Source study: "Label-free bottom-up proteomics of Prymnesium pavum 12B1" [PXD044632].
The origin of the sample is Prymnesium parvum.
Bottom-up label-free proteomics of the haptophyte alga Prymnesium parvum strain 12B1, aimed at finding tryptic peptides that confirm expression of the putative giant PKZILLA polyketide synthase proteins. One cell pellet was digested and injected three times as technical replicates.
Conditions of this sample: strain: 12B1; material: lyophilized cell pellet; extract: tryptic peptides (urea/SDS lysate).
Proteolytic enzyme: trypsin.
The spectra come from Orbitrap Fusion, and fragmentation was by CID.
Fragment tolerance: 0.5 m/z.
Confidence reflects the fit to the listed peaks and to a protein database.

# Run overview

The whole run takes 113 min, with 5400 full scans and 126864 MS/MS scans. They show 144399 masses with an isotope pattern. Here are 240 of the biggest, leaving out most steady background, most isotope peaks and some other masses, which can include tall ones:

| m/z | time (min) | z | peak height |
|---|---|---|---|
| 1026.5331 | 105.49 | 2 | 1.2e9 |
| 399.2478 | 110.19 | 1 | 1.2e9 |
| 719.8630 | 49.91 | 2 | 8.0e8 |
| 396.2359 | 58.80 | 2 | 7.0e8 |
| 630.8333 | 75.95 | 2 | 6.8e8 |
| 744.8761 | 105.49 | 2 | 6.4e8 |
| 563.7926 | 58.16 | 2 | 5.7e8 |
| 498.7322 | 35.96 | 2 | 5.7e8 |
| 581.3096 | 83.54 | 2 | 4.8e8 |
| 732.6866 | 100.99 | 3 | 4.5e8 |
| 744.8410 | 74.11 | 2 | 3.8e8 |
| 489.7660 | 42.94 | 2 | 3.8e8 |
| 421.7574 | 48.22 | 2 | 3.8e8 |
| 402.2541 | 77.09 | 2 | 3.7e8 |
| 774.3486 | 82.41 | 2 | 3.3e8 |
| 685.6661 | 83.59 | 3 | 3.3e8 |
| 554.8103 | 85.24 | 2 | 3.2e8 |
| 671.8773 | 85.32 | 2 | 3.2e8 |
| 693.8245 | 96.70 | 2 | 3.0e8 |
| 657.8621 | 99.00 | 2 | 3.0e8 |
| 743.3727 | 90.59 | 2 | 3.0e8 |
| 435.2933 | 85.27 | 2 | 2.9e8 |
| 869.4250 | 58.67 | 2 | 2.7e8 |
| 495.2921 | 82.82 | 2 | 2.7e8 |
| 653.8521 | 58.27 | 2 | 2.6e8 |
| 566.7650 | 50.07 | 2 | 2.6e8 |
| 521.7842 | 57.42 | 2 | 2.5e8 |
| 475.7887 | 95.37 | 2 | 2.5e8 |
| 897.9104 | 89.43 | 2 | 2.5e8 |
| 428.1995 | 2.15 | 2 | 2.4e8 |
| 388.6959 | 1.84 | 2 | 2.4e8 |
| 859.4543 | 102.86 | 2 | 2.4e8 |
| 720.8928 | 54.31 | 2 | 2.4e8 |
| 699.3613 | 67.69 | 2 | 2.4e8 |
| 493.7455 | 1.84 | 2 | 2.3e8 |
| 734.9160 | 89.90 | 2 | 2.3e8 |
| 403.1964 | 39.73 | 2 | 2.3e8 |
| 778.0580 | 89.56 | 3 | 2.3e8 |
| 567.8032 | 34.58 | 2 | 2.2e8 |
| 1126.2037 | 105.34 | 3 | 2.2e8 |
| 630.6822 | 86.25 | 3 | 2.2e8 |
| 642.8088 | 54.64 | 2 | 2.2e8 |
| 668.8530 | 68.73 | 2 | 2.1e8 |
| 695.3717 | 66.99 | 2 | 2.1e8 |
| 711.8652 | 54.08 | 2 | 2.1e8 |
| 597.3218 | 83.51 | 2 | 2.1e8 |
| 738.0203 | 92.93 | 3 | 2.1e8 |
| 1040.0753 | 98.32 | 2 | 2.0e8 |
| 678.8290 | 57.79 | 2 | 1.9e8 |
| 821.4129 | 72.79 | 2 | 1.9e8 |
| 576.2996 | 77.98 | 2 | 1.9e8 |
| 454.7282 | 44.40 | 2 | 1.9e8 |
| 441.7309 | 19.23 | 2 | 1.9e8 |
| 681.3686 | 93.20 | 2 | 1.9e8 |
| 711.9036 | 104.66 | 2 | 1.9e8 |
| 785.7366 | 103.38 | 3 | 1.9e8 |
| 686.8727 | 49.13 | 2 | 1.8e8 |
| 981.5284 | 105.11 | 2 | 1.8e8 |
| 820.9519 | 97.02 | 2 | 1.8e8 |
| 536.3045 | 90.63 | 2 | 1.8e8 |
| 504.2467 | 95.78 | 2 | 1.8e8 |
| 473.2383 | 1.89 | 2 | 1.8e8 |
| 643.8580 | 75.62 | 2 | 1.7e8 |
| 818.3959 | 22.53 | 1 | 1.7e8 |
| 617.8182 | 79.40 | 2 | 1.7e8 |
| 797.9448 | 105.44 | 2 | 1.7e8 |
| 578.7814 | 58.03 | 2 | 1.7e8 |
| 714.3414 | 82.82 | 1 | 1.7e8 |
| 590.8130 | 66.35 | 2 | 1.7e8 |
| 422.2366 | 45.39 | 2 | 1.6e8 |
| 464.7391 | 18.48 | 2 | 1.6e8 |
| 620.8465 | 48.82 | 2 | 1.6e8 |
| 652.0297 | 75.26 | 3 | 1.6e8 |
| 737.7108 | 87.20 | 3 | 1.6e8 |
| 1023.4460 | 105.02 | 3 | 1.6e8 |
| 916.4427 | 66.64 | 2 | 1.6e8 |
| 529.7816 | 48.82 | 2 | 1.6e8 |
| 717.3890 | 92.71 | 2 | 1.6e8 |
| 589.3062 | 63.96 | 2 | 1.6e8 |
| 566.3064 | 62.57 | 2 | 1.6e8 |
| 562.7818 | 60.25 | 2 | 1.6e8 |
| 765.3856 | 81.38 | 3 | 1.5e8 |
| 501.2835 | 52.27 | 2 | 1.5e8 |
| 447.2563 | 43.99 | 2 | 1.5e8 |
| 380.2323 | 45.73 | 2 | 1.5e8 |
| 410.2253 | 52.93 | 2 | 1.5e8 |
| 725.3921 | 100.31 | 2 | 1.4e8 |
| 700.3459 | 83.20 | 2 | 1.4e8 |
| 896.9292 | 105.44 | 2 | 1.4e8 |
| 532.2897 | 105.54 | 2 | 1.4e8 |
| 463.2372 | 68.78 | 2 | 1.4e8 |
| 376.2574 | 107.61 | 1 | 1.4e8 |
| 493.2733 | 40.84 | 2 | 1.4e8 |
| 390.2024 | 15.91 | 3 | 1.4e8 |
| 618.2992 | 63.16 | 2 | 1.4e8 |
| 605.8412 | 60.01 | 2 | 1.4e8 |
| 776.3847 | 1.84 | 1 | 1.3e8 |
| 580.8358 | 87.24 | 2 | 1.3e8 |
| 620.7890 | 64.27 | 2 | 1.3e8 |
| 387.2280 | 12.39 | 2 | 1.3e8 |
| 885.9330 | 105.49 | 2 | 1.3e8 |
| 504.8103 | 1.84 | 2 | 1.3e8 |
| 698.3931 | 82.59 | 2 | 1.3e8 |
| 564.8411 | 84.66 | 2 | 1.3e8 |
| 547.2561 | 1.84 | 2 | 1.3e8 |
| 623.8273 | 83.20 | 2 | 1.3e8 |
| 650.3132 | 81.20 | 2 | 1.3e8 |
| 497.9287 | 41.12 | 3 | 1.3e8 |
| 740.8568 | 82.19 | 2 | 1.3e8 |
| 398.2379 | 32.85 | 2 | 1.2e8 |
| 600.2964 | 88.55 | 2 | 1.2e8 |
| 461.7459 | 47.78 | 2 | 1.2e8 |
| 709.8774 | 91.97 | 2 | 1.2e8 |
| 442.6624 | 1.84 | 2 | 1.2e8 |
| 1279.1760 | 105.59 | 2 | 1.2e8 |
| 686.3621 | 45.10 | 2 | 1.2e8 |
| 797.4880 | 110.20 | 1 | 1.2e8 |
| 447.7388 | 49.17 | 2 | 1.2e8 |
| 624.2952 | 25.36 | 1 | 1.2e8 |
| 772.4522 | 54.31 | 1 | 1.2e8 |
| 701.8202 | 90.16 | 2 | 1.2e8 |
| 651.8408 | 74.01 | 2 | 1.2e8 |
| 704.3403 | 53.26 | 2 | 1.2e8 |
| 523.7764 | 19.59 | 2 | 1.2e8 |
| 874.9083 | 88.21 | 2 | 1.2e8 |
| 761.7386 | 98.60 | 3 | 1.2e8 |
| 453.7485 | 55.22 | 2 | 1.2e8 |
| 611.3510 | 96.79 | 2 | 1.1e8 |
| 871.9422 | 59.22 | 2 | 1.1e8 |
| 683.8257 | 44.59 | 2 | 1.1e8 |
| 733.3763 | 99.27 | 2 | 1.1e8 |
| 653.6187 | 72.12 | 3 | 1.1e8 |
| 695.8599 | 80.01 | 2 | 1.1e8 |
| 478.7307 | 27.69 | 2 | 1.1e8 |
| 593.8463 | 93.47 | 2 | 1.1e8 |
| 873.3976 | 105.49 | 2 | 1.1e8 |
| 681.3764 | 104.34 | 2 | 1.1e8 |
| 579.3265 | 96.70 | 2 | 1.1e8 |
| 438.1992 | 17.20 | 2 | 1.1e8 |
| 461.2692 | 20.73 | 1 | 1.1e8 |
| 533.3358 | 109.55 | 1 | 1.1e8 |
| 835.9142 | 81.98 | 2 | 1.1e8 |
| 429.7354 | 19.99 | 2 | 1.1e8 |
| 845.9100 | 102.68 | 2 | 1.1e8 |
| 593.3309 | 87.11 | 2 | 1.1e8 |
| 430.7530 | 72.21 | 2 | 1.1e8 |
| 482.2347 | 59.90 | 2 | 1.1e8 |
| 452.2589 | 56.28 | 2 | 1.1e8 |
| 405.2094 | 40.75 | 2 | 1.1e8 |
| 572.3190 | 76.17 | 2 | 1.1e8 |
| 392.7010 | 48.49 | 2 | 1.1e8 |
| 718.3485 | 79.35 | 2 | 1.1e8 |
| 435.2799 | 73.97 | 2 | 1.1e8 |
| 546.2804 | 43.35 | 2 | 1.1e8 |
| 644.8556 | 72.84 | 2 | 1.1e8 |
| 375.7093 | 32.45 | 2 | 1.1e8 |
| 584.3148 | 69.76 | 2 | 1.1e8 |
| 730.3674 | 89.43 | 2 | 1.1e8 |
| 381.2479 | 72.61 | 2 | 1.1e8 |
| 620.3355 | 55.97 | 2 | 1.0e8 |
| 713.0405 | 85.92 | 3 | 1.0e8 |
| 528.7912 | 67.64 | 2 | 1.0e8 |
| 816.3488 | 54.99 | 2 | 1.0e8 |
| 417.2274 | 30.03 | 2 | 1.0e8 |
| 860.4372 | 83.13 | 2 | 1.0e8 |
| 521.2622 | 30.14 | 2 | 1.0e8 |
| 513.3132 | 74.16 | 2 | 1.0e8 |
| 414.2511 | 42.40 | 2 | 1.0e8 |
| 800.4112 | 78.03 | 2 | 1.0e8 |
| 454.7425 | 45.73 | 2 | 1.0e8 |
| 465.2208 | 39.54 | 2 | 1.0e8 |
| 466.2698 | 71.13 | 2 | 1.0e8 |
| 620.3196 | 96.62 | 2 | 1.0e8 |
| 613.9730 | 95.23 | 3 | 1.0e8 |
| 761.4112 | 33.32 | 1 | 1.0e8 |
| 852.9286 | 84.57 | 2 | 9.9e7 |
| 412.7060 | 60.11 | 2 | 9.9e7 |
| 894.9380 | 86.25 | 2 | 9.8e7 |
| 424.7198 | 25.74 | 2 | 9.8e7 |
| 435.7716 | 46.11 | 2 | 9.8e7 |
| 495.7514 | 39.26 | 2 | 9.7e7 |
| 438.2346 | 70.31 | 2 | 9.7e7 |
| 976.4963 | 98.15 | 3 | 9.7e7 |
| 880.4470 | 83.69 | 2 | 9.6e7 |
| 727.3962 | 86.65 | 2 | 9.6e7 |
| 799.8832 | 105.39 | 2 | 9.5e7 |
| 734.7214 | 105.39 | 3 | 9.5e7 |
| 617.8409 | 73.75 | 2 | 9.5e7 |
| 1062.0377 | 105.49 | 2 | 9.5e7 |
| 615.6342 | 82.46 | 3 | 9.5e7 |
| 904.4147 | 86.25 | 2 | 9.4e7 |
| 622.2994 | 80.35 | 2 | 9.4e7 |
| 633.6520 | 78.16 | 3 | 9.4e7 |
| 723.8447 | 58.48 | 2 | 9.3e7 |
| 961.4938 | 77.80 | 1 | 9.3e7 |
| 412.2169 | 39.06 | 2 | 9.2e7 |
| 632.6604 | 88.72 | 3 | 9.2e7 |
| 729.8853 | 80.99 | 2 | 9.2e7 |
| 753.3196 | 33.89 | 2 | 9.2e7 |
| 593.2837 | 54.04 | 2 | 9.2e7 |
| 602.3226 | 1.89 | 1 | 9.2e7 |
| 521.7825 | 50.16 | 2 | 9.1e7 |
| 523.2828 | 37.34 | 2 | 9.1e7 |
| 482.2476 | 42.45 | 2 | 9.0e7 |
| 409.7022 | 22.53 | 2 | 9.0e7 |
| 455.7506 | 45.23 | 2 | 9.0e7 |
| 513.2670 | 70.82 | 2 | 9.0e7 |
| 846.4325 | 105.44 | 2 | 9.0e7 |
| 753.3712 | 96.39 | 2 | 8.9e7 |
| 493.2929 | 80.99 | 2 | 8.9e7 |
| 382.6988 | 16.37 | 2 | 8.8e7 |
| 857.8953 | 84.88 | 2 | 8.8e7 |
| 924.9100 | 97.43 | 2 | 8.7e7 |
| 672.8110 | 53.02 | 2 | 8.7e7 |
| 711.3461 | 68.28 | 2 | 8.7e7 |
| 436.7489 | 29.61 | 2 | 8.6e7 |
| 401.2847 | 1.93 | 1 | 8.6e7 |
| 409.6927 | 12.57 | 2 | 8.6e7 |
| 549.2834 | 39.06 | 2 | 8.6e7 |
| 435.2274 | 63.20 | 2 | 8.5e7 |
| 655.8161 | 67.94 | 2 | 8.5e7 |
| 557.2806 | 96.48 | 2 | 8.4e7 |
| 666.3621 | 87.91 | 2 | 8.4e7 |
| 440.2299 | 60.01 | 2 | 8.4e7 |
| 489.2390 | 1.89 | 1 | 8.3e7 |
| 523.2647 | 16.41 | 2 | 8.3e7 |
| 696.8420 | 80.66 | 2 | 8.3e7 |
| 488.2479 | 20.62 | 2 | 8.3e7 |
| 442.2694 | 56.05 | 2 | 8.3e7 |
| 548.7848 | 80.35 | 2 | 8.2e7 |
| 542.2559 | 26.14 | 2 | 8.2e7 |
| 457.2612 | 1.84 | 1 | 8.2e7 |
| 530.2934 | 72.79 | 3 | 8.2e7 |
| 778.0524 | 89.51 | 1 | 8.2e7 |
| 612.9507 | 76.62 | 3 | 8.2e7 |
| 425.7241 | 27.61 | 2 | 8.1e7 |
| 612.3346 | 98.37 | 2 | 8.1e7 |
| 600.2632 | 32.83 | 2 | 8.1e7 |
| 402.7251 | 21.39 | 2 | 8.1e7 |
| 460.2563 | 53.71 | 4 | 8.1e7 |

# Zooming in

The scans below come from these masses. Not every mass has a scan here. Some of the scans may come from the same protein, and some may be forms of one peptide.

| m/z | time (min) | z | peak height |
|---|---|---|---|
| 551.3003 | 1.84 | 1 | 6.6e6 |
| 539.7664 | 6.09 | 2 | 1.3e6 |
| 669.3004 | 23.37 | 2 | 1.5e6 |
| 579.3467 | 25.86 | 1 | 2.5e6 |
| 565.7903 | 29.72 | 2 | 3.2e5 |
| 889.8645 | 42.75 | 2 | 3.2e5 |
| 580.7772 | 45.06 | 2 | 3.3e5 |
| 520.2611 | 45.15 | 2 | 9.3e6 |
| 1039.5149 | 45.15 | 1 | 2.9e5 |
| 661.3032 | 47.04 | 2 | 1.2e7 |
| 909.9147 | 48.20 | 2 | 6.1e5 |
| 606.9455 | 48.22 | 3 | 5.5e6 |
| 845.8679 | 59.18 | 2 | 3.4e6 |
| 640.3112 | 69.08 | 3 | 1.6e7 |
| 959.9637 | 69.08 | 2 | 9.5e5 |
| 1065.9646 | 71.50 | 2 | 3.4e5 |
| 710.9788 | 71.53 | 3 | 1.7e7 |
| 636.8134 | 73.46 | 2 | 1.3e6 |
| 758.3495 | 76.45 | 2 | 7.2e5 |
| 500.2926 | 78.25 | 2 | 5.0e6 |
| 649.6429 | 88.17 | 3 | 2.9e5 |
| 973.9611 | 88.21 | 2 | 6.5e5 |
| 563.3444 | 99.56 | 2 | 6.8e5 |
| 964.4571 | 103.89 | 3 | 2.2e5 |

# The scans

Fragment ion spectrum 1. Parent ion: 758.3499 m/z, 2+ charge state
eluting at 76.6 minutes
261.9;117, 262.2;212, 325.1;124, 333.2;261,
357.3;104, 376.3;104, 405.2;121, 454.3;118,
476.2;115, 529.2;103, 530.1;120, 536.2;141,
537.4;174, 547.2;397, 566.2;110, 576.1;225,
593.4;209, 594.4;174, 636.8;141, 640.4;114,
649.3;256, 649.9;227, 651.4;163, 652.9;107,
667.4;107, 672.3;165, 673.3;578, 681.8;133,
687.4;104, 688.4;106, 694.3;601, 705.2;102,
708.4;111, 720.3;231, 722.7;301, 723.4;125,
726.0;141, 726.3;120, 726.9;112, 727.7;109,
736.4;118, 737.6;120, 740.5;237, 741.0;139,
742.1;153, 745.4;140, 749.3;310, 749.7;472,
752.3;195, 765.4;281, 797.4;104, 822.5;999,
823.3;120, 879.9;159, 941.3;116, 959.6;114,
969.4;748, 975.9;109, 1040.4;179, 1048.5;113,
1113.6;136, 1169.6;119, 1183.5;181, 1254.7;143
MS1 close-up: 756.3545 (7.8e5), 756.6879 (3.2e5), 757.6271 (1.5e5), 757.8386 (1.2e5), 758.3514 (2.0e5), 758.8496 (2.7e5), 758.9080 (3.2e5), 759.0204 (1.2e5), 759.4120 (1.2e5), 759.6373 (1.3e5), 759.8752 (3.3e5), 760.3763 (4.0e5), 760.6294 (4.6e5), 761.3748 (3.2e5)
Assignment: AFQEAFGGGGGGFASR (firm)
Ion assignments: [(262.2, "y(2)"), (333.2, "y(3)"), (476.2, "b(4)"), (529.2, "b(5)-H2O"), (537.4, "y(5)"), (547.2, "b(5)"), (594.4, "y(6)"), (649.3, "y(14)++"), (651.4, "y(7)"), (694.3, "b(6)"), (708.4, "y(8)"), (722.7, "y(15)++"), (723.4, "a(7)"), (749.7, "precursor-H2O++"), (765.4, "y(9)"), (822.5, "y(10)"), (823.3, "y(10) M+1"), (969.4, "y(11)"), (1040.4, "y(12)"), (1169.6, "y(13)"), (1183.5, "b(13)"), (1254.7, "b(14)")]

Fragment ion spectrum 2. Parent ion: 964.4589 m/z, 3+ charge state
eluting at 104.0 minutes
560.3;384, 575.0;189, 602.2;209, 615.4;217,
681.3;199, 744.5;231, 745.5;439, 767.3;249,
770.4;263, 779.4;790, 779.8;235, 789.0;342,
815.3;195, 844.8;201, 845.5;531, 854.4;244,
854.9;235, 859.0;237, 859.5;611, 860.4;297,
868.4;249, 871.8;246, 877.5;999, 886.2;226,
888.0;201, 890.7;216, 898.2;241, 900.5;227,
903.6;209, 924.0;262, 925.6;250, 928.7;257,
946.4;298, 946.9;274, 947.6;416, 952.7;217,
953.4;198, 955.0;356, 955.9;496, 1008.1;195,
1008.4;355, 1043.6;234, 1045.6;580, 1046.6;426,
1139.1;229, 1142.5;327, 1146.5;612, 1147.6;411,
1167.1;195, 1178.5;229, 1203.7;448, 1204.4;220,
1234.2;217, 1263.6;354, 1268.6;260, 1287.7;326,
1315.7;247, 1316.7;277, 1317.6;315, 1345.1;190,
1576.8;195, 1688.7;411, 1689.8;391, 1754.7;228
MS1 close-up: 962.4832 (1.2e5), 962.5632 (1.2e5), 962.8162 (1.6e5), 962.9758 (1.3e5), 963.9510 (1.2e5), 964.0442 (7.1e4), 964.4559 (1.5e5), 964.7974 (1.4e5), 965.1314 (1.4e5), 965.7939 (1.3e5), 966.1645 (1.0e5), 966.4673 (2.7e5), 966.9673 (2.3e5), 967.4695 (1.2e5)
Assignment: M[Oxidation]IPQEPMSLVM[Oxidation]NTAIGTWNGGAGALDGK (fair) or M[Oxidation]IPQEPM[Oxidation]SLVMNTAIGTWNGGAGALDGK (speculative) or MIPQEPM[Oxidation]SLVM[Oxidation]NTAIGTWNGGAGALDGK (speculative)
Ion assignments for the first candidate: [(560.3, "y(6)"), (615.4, "b(5)"), (745.5, "y(9)"), (779.4, "b(14)-H2O++"), (844.8, "b(15)++"), (859.5, "y(10)"), (860.4, "y(10) M+1"), (924.0, "b(17)++"), (1008.1, "b(18)-H2O++"), (1043.6, "b(9)"), (1045.6, "y(11)"), (1046.6, "y(11) M+1"), (1139.1, "y(23)++"), (1142.5, "b(10)"), (1146.5, "y(12)"), (1147.6, "y(12) M+1"), (1203.7, "y(13) or y(24)++"), (1316.7, "y(14)"), (1345.1, "b(26)++"), (1688.7, "b(15)"), (1689.8, "b(15) M+1")]

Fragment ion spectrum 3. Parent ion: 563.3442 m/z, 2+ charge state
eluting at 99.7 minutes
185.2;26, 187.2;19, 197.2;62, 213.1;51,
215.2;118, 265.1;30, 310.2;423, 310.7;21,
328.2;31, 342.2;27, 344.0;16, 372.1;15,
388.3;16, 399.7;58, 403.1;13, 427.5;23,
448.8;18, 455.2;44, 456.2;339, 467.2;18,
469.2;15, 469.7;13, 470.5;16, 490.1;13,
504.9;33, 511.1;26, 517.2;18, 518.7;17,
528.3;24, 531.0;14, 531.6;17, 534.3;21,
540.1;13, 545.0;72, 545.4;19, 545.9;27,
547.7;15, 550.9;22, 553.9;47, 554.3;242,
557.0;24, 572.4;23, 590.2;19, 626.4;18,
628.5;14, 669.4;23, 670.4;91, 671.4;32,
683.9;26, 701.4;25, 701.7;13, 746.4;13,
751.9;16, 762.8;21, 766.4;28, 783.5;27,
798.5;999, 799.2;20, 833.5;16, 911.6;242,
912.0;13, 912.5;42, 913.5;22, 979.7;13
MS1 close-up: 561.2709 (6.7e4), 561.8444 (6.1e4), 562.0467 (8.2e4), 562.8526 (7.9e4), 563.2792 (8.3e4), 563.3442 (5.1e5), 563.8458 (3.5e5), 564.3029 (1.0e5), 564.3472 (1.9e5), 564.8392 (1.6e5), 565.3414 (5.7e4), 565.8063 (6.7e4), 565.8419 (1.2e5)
Assignment: LTLPEALLGAK (firm)
Ion assignments: [(197.2, "b(2)-H2O"), (215.2, "b(2)"), (310.2, "b(3)-H2O"), (328.2, "b(3)"), (399.7, "y(8)++"), (456.2, "y(9)++"), (572.4, "y(6)"), (701.4, "y(7)"), (798.5, "y(8)"), (911.6, "y(9)")]

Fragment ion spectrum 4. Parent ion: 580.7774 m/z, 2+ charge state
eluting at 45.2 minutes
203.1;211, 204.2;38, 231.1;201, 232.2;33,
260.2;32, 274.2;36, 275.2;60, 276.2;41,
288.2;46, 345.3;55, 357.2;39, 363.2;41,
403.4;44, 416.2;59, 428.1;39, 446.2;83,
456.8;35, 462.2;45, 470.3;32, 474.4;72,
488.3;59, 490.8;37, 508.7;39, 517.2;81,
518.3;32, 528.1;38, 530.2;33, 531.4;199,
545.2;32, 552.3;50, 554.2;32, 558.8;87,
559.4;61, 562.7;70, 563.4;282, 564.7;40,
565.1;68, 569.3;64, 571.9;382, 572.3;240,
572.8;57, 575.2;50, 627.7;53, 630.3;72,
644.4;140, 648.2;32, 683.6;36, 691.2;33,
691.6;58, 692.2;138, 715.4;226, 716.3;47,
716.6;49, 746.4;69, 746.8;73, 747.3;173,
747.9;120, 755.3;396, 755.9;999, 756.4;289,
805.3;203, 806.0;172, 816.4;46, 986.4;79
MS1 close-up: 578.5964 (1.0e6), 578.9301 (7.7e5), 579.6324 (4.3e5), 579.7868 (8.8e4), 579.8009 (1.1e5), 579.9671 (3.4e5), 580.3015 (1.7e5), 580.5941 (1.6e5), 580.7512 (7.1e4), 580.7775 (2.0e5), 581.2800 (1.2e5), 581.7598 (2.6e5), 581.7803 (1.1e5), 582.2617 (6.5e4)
Assignment: GSDGEALDAAVR (firm)
Ion assignments: [(260.2, "b(3)"), (274.2, "y(2)"), (345.3, "y(3)"), (416.2, "y(4)"), (428.1, "b(5)-H2O"), (446.2, "b(5)"), (508.7, "y(10)++"), (517.2, "b(6)"), (518.3, "b(6) M+1"), (531.4, "y(5)"), (552.3, "y(11)++"), (571.9, "precursor-H2O++"), (630.3, "b(7)"), (644.4, "y(6)"), (715.4, "y(7)"), (716.3, "y(7) M+1"), (816.4, "b(9)"), (986.4, "b(11)")]

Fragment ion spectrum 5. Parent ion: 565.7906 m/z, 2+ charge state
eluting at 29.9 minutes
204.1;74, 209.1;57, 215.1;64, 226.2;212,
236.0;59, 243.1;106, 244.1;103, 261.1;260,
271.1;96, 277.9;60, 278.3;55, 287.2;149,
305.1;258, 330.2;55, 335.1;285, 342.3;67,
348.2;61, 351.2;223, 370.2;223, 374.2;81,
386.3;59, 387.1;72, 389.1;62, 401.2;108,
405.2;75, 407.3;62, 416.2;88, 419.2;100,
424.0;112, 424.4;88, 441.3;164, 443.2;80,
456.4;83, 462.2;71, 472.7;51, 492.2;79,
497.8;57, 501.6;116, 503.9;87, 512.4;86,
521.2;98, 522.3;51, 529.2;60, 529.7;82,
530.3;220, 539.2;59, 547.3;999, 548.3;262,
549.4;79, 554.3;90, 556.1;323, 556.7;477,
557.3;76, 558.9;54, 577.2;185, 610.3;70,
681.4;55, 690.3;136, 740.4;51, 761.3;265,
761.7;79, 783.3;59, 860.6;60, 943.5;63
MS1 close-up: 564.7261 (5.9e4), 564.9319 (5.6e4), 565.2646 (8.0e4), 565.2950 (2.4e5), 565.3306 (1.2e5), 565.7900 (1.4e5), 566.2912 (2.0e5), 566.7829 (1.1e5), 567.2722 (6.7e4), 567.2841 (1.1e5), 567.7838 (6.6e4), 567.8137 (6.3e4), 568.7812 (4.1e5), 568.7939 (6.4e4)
Assignment: AGAAVALDGGGSGK (firm)
Ion assignments: [(204.1, "y(2)"), (243.1, "a(4)"), (271.1, "b(4)"), (330.2, "y(4)-H2O"), (342.3, "a(5)"), (348.2, "y(4)"), (370.2, "b(5)"), (387.1, "y(5)-H2O"), (405.2, "y(5)"), (441.3, "b(6)"), (462.2, "y(6)"), (530.3, "y(13)++"), (554.3, "b(7)"), (556.7, "precursor-H2O++"), (577.2, "y(7)"), (690.3, "y(8)"), (761.3, "y(9)"), (783.3, "b(10)")]

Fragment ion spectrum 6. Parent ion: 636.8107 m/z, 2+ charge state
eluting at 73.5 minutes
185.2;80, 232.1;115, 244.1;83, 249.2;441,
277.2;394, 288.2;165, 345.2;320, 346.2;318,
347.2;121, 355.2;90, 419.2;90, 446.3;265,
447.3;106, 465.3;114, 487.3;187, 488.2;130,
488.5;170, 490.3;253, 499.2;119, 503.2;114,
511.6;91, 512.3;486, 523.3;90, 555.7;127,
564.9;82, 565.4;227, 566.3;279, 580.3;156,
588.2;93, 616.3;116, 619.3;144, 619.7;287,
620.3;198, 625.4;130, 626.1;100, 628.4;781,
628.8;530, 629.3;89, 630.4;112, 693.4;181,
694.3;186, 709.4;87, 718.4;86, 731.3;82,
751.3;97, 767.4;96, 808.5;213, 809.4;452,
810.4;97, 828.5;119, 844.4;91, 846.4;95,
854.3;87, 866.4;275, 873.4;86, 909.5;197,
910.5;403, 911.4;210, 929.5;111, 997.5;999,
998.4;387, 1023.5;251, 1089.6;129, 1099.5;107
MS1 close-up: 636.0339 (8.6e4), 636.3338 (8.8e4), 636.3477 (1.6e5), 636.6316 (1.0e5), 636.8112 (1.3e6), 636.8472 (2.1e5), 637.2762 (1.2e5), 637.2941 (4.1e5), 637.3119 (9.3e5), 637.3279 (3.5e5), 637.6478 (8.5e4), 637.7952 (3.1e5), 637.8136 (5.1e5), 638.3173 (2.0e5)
Assignment: YSLTDQGYGLR (firm)
Ion assignments: [(288.2, "y(2)"), (345.2, "y(3)"), (465.3, "b(4)"), (490.3, "y(4)-H2O"), (565.4, "y(5)"), (580.3, "b(5)"), (693.4, "y(6)"), (808.5, "y(7)"), (909.5, "y(8)"), (910.5, "b(8)-H2O")]

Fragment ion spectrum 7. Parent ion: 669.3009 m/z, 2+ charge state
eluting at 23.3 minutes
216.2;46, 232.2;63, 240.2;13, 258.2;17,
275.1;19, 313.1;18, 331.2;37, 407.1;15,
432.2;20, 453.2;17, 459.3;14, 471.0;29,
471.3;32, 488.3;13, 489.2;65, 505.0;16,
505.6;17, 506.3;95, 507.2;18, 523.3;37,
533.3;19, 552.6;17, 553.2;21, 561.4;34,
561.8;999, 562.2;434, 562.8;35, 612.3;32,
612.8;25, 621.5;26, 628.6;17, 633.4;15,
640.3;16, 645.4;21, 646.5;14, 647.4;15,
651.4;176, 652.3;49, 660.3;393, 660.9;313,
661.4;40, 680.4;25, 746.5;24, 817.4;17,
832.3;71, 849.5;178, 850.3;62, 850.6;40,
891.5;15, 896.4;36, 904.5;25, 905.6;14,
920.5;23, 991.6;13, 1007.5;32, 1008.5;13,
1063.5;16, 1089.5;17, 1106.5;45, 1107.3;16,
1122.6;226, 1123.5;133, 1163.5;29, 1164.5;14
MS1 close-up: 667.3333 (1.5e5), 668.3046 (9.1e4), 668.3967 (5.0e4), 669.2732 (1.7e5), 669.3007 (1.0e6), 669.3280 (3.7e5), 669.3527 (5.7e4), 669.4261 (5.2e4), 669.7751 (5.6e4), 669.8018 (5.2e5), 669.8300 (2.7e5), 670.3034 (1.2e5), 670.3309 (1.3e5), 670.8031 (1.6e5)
Assignment: NTPESEM[Oxidation]TTVGR (firm)
Ion assignments: [(216.2, "b(2)"), (232.2, "y(2)"), (331.2, "y(3)"), (432.2, "y(4)"), (561.8, "y(10)++"), (612.3, "y(11)++"), (660.3, "precursor-H2O++"), (680.4, "y(6)"), (896.4, "y(8)"), (1106.5, "b(10)"), (1107.3, "b(10) M+1"), (1122.6, "y(10)"), (1123.5, "y(10) M+1"), (1163.5, "b(11)"), (1164.5, "b(11) M+1")]

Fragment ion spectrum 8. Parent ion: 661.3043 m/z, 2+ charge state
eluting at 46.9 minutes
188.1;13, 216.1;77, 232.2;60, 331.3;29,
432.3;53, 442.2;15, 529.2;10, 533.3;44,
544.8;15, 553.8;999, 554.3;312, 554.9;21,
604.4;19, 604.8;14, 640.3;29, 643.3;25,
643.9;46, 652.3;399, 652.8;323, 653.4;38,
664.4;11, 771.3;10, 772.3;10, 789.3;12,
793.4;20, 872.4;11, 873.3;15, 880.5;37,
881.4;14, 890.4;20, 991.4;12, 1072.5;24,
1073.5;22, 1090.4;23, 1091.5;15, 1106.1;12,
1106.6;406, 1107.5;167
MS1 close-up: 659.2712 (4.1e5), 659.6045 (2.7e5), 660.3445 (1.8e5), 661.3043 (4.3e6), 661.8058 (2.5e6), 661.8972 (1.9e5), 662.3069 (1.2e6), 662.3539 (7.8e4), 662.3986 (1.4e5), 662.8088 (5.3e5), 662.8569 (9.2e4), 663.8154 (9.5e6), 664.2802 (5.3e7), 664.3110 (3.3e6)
Relative to scan 7, the neutral mass is about 15.99 Da lighter. Recurring here: that scan's b(2), y(2), y(3) and y(4). Shifted by that mass, divided by the ion's charge: scan 7's b(10) to 1090.4, y(8) to 880.5, y(10) to 1106.6, y(10)++ to 553.8.
Assignment: NTPESEMTTVGR (firm)
Ion assignments: [(216.1, "b(2)"), (232.2, "y(2)"), (331.3, "y(3)"), (432.3, "y(4)"), (442.2, "b(4)"), (533.3, "y(5)"), (553.8, "y(10)++"), (640.3, "b(6)-H2O"), (652.3, "precursor-H2O++"), (771.3, "b(7)-H2O"), (789.3, "b(7)"), (872.4, "b(8)-H2O"), (880.5, "y(8)"), (881.4, "y(8) M+1"), (890.4, "b(8)"), (1072.5, "b(10)-H2O"), (1090.4, "b(10)"), (1091.5, "b(10) M+1"), (1106.6, "y(10)"), (1107.5, "y(10) M+1")]

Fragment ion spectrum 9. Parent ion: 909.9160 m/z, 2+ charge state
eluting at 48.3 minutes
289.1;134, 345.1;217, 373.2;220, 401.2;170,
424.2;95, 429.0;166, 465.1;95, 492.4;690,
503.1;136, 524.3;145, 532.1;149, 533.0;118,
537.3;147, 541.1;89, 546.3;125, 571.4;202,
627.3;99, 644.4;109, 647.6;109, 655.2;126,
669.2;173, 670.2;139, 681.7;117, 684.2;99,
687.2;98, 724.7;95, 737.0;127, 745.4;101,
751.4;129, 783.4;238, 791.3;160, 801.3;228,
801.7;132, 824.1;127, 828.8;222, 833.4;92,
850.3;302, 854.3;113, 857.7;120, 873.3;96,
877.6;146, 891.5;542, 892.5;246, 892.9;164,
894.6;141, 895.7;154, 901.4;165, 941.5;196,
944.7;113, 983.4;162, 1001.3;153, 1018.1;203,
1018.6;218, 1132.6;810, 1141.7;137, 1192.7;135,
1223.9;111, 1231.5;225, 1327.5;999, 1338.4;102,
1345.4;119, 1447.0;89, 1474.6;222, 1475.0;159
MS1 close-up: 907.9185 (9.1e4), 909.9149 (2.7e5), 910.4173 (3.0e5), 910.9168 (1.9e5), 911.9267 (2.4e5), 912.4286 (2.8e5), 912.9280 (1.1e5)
Assignment: KEDTNVGC[Carbamidomethyl]NPPDFPTK (good)
Ion assignments: [(345.1, "y(3) or a(3)"), (373.2, "b(3)"), (492.4, "y(4)"), (669.2, "b(6)-H2O"), (687.2, "b(6)"), (783.4, "y(7)-H2O"), (801.3, "y(7)"), (1001.3, "b(9)-NH3"), (1132.6, "y(10)"), (1231.5, "y(11)"), (1327.5, "b(12)"), (1345.4, "y(12)"), (1474.6, "b(13)")]

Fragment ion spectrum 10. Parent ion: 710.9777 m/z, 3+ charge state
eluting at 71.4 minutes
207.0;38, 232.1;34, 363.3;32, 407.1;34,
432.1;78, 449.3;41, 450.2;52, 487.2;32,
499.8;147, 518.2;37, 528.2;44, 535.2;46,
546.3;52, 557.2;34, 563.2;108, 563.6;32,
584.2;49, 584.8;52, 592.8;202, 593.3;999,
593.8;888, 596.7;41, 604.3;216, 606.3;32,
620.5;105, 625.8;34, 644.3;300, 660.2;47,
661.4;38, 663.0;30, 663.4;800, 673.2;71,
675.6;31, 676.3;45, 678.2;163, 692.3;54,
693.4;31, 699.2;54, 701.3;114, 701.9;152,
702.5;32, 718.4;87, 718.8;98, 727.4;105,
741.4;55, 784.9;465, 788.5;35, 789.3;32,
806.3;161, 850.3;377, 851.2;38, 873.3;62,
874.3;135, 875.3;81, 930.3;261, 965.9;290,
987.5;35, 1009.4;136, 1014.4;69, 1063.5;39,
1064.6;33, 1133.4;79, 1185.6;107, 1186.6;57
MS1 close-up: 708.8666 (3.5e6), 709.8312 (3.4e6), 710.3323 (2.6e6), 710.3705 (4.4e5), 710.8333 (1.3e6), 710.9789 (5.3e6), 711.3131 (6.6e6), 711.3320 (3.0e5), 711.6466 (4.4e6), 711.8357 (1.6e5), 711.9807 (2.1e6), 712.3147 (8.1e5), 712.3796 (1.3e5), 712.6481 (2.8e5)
Assignment: ISAC[Carbamidomethyl]MDQPDDSGLHPFQGR (firm)
Ion assignments: [(232.1, "y(2)"), (432.1, "b(4)"), (499.8, "y(9)++"), (557.2, "y(10)++"), (563.2, "b(5)"), (604.3, "y(5)"), (644.3, "y(17)+++"), (660.2, "b(6)-H2O"), (663.4, "y(12)++"), (678.2, "b(6)"), (718.4, "y(13)-H2O++"), (727.4, "y(13)++"), (741.4, "y(6)"), (784.9, "y(14)++"), (806.3, "b(7)"), (850.3, "y(15)++"), (930.3, "y(16)++"), (965.9, "y(17)++"), (1009.4, "y(18)++"), (1133.4, "b(10)")]

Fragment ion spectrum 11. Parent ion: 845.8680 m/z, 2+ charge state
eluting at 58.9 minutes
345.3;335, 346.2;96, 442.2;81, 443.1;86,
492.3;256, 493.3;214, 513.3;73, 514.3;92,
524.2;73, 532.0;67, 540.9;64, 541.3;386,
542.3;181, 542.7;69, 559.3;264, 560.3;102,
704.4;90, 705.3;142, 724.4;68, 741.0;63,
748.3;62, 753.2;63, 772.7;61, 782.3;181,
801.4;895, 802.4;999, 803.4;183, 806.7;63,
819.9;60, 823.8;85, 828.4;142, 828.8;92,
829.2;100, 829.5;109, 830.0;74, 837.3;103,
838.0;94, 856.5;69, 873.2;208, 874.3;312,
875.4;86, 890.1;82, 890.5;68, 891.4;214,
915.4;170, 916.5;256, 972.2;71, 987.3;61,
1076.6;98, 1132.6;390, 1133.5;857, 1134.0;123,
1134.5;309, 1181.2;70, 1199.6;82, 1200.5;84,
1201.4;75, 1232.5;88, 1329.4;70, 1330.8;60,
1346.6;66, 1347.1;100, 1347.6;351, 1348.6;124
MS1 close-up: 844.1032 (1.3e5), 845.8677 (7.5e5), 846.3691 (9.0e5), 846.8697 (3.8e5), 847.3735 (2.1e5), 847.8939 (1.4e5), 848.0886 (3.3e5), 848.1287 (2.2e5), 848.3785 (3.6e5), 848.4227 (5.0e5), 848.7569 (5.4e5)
Compared with scan 9, this peptide measures about 128.10 Da lighter. Shared peaks include that scan's y(4), y(7) and y(10). Shifted by that mass: scan 9's b(6) to 559.3 (b(5) here), b(12) to 1199.6 (b(11) here), b(13) to 1346.6 (b(12) here).
Assignment: EDTNVGC[Carbamidomethyl]NPPDFPTK (firm)
Ion assignments: [(345.3, "y(3)"), (442.2, "b(4)-H2O"), (443.1, "b(4)-NH3"), (492.3, "y(4)"), (541.3, "b(5)-H2O"), (559.3, "b(5)"), (560.3, "b(5) M+1"), (704.4, "y(6)"), (748.3, "a(7)"), (801.4, "y(7)"), (873.2, "b(8)-NH3"), (890.5, "b(8)"), (915.4, "y(8)"), (987.3, "b(9)"), (1132.6, "y(10)"), (1199.6, "b(11)"), (1329.4, "b(12)-NH3"), (1346.6, "b(12)")]

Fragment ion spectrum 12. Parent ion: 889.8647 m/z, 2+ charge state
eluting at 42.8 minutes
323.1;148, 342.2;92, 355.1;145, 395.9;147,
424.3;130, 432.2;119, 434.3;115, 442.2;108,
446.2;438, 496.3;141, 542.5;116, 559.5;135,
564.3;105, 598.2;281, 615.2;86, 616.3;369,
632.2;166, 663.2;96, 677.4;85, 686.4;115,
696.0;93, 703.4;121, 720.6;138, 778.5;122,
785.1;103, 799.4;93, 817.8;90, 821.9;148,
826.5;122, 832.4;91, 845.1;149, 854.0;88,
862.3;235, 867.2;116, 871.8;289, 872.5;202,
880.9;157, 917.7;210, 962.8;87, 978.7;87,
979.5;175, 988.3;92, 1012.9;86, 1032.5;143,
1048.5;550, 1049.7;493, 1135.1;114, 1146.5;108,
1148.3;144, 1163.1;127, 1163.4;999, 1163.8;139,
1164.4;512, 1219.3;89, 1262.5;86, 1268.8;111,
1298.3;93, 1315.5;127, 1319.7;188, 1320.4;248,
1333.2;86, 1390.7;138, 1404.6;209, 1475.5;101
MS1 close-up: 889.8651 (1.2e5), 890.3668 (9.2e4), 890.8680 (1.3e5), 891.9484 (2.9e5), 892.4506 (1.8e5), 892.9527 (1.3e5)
Assignment: GSDEAGVDGEDDSVAAER (firm)
Ion assignments: [(432.2, "a(5)"), (442.2, "b(5)-H2O"), (446.2, "y(4)"), (496.3, "y(9)++"), (598.2, "b(7)-H2O"), (615.2, "y(6)-NH3"), (616.3, "b(7)"), (632.2, "y(6)"), (696.0, "y(14)++"), (703.4, "a(8)"), (817.8, "y(16)++"), (862.3, "y(8)"), (880.9, "precursor-H2O++"), (1032.5, "b(11)"), (1048.5, "y(10)"), (1146.5, "y(11)-NH3"), (1163.4, "y(11)"), (1262.5, "y(12)"), (1315.5, "b(14)-H2O"), (1319.7, "y(13)"), (1390.7, "y(14)"), (1404.6, "b(15)"), (1475.5, "b(16)")]

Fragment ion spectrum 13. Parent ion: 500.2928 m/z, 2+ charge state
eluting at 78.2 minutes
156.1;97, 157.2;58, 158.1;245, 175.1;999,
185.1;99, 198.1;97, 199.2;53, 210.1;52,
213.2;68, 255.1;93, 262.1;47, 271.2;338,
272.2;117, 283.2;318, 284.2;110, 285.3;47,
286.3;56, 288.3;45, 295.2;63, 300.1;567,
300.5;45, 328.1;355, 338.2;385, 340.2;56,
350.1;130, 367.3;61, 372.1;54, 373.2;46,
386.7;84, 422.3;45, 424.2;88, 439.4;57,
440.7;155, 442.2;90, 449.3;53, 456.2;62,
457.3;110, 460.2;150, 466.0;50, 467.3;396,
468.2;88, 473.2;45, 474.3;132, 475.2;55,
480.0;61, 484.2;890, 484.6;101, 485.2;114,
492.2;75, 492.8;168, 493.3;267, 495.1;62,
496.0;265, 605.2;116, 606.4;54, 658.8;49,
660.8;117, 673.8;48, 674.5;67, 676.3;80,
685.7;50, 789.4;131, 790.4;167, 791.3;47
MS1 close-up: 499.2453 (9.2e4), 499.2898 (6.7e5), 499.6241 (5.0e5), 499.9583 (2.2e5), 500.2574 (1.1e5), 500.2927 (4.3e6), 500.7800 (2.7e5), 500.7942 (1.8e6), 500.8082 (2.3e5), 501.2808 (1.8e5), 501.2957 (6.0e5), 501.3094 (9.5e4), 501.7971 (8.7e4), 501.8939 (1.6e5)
Assignment: none found

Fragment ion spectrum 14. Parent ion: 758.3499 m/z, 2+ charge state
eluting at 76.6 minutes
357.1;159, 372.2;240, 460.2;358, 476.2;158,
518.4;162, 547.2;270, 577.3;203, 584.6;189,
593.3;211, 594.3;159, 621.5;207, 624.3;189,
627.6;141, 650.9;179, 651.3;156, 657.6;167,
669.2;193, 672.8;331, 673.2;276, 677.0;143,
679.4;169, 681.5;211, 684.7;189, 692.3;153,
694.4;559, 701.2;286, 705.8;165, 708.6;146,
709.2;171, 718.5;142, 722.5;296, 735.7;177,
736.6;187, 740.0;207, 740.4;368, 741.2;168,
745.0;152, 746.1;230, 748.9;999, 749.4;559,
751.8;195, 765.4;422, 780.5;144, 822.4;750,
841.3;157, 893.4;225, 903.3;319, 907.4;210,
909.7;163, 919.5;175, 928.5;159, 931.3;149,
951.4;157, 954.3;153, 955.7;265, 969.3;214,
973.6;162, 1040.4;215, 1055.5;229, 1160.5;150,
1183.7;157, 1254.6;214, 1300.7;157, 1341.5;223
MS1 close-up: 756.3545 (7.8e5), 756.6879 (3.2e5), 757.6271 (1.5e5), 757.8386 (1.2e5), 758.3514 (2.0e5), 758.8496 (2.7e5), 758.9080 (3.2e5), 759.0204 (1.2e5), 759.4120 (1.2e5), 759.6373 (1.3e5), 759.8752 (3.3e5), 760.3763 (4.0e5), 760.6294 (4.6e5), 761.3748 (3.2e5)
The same precursor as scan 1 and at about the same time. Recurring here: scan 1's b(5), b(6), b(14), y(6), y(7), y(9), y(10) and y(12).
Assignment: AFQEAFGGGGGGFASR (firm)
Ion assignments: [(476.2, "b(4)"), (547.2, "b(5)"), (594.3, "y(6)"), (651.3, "y(7)"), (694.4, "b(6)"), (748.9, "precursor-H2O++"), (765.4, "y(9)"), (822.4, "y(10)"), (951.4, "y(11)-H2O or a(11)"), (1040.4, "y(12)"), (1254.6, "b(14)"), (1341.5, "b(15)")]

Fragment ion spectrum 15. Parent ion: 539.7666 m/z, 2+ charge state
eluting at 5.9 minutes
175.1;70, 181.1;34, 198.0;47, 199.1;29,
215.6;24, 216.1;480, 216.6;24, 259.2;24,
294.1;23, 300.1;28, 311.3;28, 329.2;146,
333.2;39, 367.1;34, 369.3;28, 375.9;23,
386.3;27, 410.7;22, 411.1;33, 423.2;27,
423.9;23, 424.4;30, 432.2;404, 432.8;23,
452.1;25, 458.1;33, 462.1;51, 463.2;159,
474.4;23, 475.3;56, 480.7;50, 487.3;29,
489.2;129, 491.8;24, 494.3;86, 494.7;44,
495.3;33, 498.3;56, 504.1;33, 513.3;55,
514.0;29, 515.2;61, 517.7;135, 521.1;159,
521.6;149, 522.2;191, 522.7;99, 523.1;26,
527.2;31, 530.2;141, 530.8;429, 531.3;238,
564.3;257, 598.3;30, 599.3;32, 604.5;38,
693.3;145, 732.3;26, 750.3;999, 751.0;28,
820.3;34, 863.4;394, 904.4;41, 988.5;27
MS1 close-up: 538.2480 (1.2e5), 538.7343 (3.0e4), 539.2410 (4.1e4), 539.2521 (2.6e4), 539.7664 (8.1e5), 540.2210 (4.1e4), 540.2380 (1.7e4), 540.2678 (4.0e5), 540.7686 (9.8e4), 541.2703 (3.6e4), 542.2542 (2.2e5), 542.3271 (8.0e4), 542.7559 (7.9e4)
Assignment: TNLGETC[Carbamidomethyl]KR (firm)
Ion assignments: [(175.1, "y(1)"), (198.0, "b(2)-H2O"), (216.1, "b(2)"), (311.3, "b(3)-H2O"), (329.2, "b(3)"), (386.3, "b(4)"), (432.2, "y(7)++"), (463.2, "y(3)"), (489.2, "y(8)++"), (498.3, "b(5)-NH3"), (515.2, "b(5)"), (530.8, "precursor-H2O++"), (564.3, "y(4)"), (598.3, "b(6)-H2O"), (599.3, "b(6)-NH3"), (693.3, "y(5)"), (732.3, "y(6)-H2O"), (750.3, "y(6)"), (863.4, "y(7)"), (904.4, "b(8)")]

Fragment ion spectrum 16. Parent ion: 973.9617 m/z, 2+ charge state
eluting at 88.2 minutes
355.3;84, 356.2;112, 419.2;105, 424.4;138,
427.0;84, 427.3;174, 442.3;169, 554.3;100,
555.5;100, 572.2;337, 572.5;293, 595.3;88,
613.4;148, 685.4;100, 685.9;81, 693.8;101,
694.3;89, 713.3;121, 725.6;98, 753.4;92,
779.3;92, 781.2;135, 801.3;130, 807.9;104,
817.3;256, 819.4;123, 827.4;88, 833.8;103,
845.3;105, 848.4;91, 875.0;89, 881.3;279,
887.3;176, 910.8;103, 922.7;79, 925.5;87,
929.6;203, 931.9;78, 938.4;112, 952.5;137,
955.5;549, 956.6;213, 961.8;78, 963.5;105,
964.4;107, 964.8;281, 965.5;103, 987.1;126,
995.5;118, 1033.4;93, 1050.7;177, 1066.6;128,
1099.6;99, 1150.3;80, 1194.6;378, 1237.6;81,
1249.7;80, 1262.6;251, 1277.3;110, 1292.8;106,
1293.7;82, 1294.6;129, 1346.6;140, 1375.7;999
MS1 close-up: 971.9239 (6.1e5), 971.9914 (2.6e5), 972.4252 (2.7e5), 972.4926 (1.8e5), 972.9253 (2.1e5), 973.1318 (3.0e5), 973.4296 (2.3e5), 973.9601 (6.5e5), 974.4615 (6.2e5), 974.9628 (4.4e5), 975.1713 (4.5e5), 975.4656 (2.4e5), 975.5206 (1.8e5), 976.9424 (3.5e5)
Assignment: [Formyl]-IGDTSNHGAAFYLPEQAK (good)
Ion assignments: [(554.3, "y(5)-H2O"), (572.2, "y(5)"), (685.4, "y(6)"), (753.4, "b(7)"), (848.4, "y(7)"), (875.0, "y(16)++"), (881.3, "b(9)"), (952.5, "b(10)"), (964.8, "precursor-H2O++"), (995.5, "y(8)"), (1066.6, "y(9)"), (1099.6, "b(11)"), (1194.6, "y(11)"), (1262.6, "b(12)"), (1375.7, "b(13)")]

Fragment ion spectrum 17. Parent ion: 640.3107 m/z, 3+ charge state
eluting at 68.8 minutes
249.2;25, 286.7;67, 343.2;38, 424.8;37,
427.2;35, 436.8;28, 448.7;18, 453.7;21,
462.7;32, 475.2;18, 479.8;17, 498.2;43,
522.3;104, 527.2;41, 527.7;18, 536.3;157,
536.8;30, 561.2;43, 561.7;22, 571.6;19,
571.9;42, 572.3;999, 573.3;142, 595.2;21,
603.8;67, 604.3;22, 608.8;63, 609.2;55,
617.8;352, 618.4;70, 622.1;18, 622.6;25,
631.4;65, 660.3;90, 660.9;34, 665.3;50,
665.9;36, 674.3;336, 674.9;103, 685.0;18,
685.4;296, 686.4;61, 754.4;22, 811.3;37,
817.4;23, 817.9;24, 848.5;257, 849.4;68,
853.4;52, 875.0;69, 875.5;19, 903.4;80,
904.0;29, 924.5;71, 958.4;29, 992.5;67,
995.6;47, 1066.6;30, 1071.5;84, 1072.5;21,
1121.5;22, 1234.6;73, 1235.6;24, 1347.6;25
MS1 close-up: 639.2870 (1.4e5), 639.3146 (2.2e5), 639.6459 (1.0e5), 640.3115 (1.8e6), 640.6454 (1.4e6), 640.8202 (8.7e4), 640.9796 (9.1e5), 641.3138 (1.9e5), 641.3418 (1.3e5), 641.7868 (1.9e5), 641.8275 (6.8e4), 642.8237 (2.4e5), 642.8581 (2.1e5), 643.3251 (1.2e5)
Against scan 16, this peptide measures about 28.00 Da lighter. The peaks in common include that scan's y(5), y(6), y(7), y(8), y(9) and y(16)++. Moved by the same mass: that scan's b(9) to 853.4, b(10) to 924.5, b(11) to 1071.5, b(12) to 1234.6, b(13) to 1347.6.
Assignment: IGDTSNHGAAFYLPEQAK (firm)
Ion assignments: [(286.7, "y(5)++"), (343.2, "y(6)++"), (424.8, "y(7)++"), (427.2, "b(9)++"), (462.7, "b(10)++"), (475.2, "y(4)"), (536.3, "b(11)++"), (572.3, "y(5)"), (573.3, "y(5) M+1"), (617.8, "b(12)++"), (674.3, "b(13)++"), (685.4, "y(6)"), (686.4, "y(6) M+1"), (754.4, "a(8)"), (817.4, "y(15)++"), (848.5, "y(7)"), (849.4, "y(7) M+1"), (853.4, "b(9)"), (875.0, "y(16)++"), (903.4, "y(17)++"), (924.5, "b(10)"), (995.6, "y(8)"), (1066.6, "y(9)"), (1071.5, "b(11)"), (1072.5, "b(11) M+1"), (1234.6, "b(12)"), (1235.6, "b(12) M+1"), (1347.6, "b(13)")]

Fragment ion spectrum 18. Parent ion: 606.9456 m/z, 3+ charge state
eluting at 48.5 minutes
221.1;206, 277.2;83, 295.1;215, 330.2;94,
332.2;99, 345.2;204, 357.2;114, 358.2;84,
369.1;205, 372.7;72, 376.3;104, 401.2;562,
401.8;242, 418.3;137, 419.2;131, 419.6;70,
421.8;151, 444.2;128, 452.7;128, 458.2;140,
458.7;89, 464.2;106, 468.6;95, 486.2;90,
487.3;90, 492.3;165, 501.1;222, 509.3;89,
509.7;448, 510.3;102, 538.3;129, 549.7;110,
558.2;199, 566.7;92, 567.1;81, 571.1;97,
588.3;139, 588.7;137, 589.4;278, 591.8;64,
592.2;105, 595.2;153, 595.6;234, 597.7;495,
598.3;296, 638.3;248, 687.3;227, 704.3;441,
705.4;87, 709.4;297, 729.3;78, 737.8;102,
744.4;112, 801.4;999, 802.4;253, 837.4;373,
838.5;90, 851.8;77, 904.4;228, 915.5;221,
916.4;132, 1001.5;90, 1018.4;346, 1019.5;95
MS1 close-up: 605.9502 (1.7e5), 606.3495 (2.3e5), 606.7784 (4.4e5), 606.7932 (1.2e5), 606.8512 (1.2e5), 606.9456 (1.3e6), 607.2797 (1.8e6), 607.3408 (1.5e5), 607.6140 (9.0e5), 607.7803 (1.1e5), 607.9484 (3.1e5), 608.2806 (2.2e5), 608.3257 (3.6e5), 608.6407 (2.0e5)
The same neutral mass as scan 9, at another charge and at about the same time. Recurring here: scan 9's b(6), y(4) and y(7).
Assignment: KEDTNVGC[Carbamidomethyl]NPPDFPTK (firm)
Ion assignments: [(345.2, "y(3) or a(3)"), (372.7, "b(7)++"), (401.2, "y(7)++"), (452.7, "b(8)++"), (458.2, "y(8)++"), (492.3, "y(4)"), (509.7, "b(9)++"), (538.3, "y(9)++"), (566.7, "y(10)++"), (588.3, "b(5)"), (597.7, "b(11)-H2O++"), (687.3, "b(6)"), (704.3, "y(6)"), (705.4, "y(6) M+1"), (737.8, "b(13)++"), (744.4, "b(7)"), (801.4, "y(7)"), (802.4, "y(7) M+1"), (904.4, "b(8)"), (915.5, "y(8)"), (916.4, "y(8) M+1"), (1018.4, "b(9)"), (1019.5, "b(9) M+1")]

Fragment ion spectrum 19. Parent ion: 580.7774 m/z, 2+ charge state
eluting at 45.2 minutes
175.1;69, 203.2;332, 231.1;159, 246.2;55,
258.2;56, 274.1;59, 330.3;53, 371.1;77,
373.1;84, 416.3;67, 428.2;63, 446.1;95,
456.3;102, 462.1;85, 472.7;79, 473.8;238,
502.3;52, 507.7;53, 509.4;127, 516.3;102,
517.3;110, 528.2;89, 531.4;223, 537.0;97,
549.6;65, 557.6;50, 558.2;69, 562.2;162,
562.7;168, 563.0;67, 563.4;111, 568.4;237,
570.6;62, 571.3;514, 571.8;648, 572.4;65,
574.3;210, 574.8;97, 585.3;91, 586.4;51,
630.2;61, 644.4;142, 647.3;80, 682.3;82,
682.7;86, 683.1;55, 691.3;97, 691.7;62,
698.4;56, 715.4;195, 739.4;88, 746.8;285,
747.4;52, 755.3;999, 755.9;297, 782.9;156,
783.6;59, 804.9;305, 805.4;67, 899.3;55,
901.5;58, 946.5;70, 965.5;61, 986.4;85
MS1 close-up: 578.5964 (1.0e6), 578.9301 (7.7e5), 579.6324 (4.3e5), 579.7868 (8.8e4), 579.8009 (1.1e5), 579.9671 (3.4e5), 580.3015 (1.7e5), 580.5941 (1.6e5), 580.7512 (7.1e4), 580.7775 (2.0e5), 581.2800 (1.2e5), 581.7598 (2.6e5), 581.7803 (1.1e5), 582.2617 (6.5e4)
Same precursor as scan 4 and at about the same time. The peaks in common include scan 4's b(6), b(7), b(11), y(2), y(4), y(5), y(6) and y(7).
Assignment: GSDGEALDAAVR (firm)
Ion assignments: [(175.1, "y(1)"), (274.1, "y(2)"), (416.3, "y(4)"), (428.2, "b(5)-H2O"), (446.1, "b(5)"), (517.3, "b(6)"), (531.4, "y(5)"), (571.8, "precursor-H2O++"), (630.2, "b(7)"), (644.4, "y(6)"), (698.4, "y(7)-NH3"), (715.4, "y(7)"), (901.5, "y(9)"), (986.4, "b(11)")]

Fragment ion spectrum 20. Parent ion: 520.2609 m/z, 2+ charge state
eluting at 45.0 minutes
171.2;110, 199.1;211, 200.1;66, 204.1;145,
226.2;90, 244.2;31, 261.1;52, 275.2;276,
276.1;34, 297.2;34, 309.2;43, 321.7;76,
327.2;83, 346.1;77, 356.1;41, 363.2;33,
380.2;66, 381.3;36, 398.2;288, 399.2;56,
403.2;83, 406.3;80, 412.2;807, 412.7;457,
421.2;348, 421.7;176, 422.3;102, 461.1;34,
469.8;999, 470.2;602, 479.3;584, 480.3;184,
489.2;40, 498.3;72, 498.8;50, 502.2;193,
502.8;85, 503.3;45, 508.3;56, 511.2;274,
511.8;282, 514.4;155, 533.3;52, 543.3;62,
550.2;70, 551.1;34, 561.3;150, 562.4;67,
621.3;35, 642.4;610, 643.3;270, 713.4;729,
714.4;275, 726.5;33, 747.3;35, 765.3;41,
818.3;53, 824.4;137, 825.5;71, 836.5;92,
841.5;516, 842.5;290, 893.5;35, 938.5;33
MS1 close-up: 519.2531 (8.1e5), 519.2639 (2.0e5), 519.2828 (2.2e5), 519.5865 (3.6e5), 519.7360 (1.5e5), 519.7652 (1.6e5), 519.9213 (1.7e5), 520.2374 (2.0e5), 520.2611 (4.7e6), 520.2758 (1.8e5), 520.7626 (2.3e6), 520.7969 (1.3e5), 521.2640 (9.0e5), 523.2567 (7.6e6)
Assignment: TPQAYGFAGK (firm)
Ion assignments: [(171.2, "a(2)"), (199.1, "b(2)"), (204.1, "y(2)"), (275.2, "y(3)"), (309.2, "b(3)-H2O"), (321.7, "y(6)++"), (327.2, "b(3)"), (380.2, "b(4)-H2O"), (398.2, "b(4)"), (399.2, "b(4) M+1"), (421.2, "y(8)++"), (422.3, "y(4)"), (469.8, "y(9)++"), (479.3, "y(5)"), (480.3, "y(5) M+1"), (511.2, "precursor-H2O++"), (533.3, "a(5)"), (543.3, "b(5)-H2O"), (561.3, "b(5)"), (562.4, "b(5) M+1"), (642.4, "y(6)"), (643.3, "y(6) M+1"), (713.4, "y(7)"), (714.4, "y(7) M+1"), (747.3, "b(7)-H2O"), (765.3, "b(7)"), (818.3, "b(8)-H2O"), (824.4, "y(8)-NH3"), (825.5, "y(8)-NH3 M+1"), (836.5, "b(8)"), (841.5, "y(8)"), (842.5, "y(8) M+1"), (893.5, "b(9)"), (938.5, "y(9)")]

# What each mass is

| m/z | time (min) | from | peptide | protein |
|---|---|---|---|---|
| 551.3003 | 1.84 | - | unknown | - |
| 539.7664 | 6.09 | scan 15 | TNLGETC[Carbamidomethyl]KR | GH16 domain-containing protein (A0AB34JIR1) |
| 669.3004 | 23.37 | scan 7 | NTPESEM[Oxidation]TTVGR | GH16 domain-containing protein (A0AB34JIR1) |
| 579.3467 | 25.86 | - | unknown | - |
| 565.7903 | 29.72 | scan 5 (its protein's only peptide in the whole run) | AGAAVALDGGGSGK | PH domain-containing protein (A0AB34K6C8) (rests on one peptide) |
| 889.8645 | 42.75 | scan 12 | GSDEAGVDGEDDSVAAER | ABC transporter domain-containing protein (A0AB34KAL6) |
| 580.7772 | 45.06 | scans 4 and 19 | GSDGEALDAAVR | ABC transporter domain-containing protein (A0AB34KAL6) |
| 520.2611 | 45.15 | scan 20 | TPQAYGFAGK | GH16 domain-containing protein (A0AB34JIR1) |
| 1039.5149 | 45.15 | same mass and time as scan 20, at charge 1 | TPQAYGFAGK | GH16 domain-containing protein (A0AB34JIR1) |
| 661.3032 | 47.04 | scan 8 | NTPESEMTTVGR | GH16 domain-containing protein (A0AB34JIR1) |
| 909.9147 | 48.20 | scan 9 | KEDTNVGC[Carbamidomethyl]NPPDFPTK | GH16 domain-containing protein (A0AB34JIR1) |
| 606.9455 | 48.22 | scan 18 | KEDTNVGC[Carbamidomethyl]NPPDFPTK | GH16 domain-containing protein (A0AB34JIR1) |
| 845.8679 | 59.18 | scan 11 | EDTNVGC[Carbamidomethyl]NPPDFPTK | GH16 domain-containing protein (A0AB34JIR1) |
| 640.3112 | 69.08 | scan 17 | IGDTSNHGAAFYLPEQAK | GH16 domain-containing protein (A0AB34JIR1) |
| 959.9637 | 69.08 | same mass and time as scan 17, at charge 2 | IGDTSNHGAAFYLPEQAK | GH16 domain-containing protein (A0AB34JIR1) |
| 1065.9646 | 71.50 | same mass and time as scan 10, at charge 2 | ISAC[Carbamidomethyl]MDQPDDSGLHPFQGR | GH16 domain-containing protein (A0AB34JIR1) |
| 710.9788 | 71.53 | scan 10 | ISAC[Carbamidomethyl]MDQPDDSGLHPFQGR | GH16 domain-containing protein (A0AB34JIR1) |
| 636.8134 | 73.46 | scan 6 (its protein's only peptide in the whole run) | YSLTDQGYGLR | Signal peptidase complex subunit 3 (A0AB34IK80) (rests on one peptide) |
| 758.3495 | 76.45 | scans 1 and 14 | AFQEAFGGGGGGFASR | J domain-containing protein (A0AB34JT47) |
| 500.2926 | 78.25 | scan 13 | unknown | - |
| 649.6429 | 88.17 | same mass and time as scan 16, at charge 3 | [Formyl]-IGDTSNHGAAFYLPEQAK | GH16 domain-containing protein (A0AB34JIR1) |
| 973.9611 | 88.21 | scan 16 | [Formyl]-IGDTSNHGAAFYLPEQAK | GH16 domain-containing protein (A0AB34JIR1) |
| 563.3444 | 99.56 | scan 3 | LTLPEALLGAK | J domain-containing protein (A0AB34JT47) |
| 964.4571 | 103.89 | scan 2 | M[Oxidation]IPQEPMSLVM[Oxidation]NTAIGTWNGGAGALDGK (site uncertain) | GH16 domain-containing protein (A0AB34JIR1) |

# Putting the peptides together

- Scans 1, 3 and 14: 2 peptides of J domain-containing protein (AB1Y20_019719, A0AB34JT47). These scans cover residues 161-176 and 270-280 of its 374 residues.
- Scans 2, 7, 8, 9, 10, 11, 15, 16, 17, 18 and 20: 8 peptides of GH16 domain-containing protein (AB1Y20_021127, A0AB34JIR1). These scans cover residues 19-30, 63-80, 192-210, 349-357, 362-389, 406-421 and 474-483 of its 564 residues.
- Scans 4, 12 and 19: 2 peptides of ABC transporter domain-containing protein (AB1Y20_000498, A0AB34KAL6). These scans cover residues 726-737 and 1468-1485 of its 1814 residues.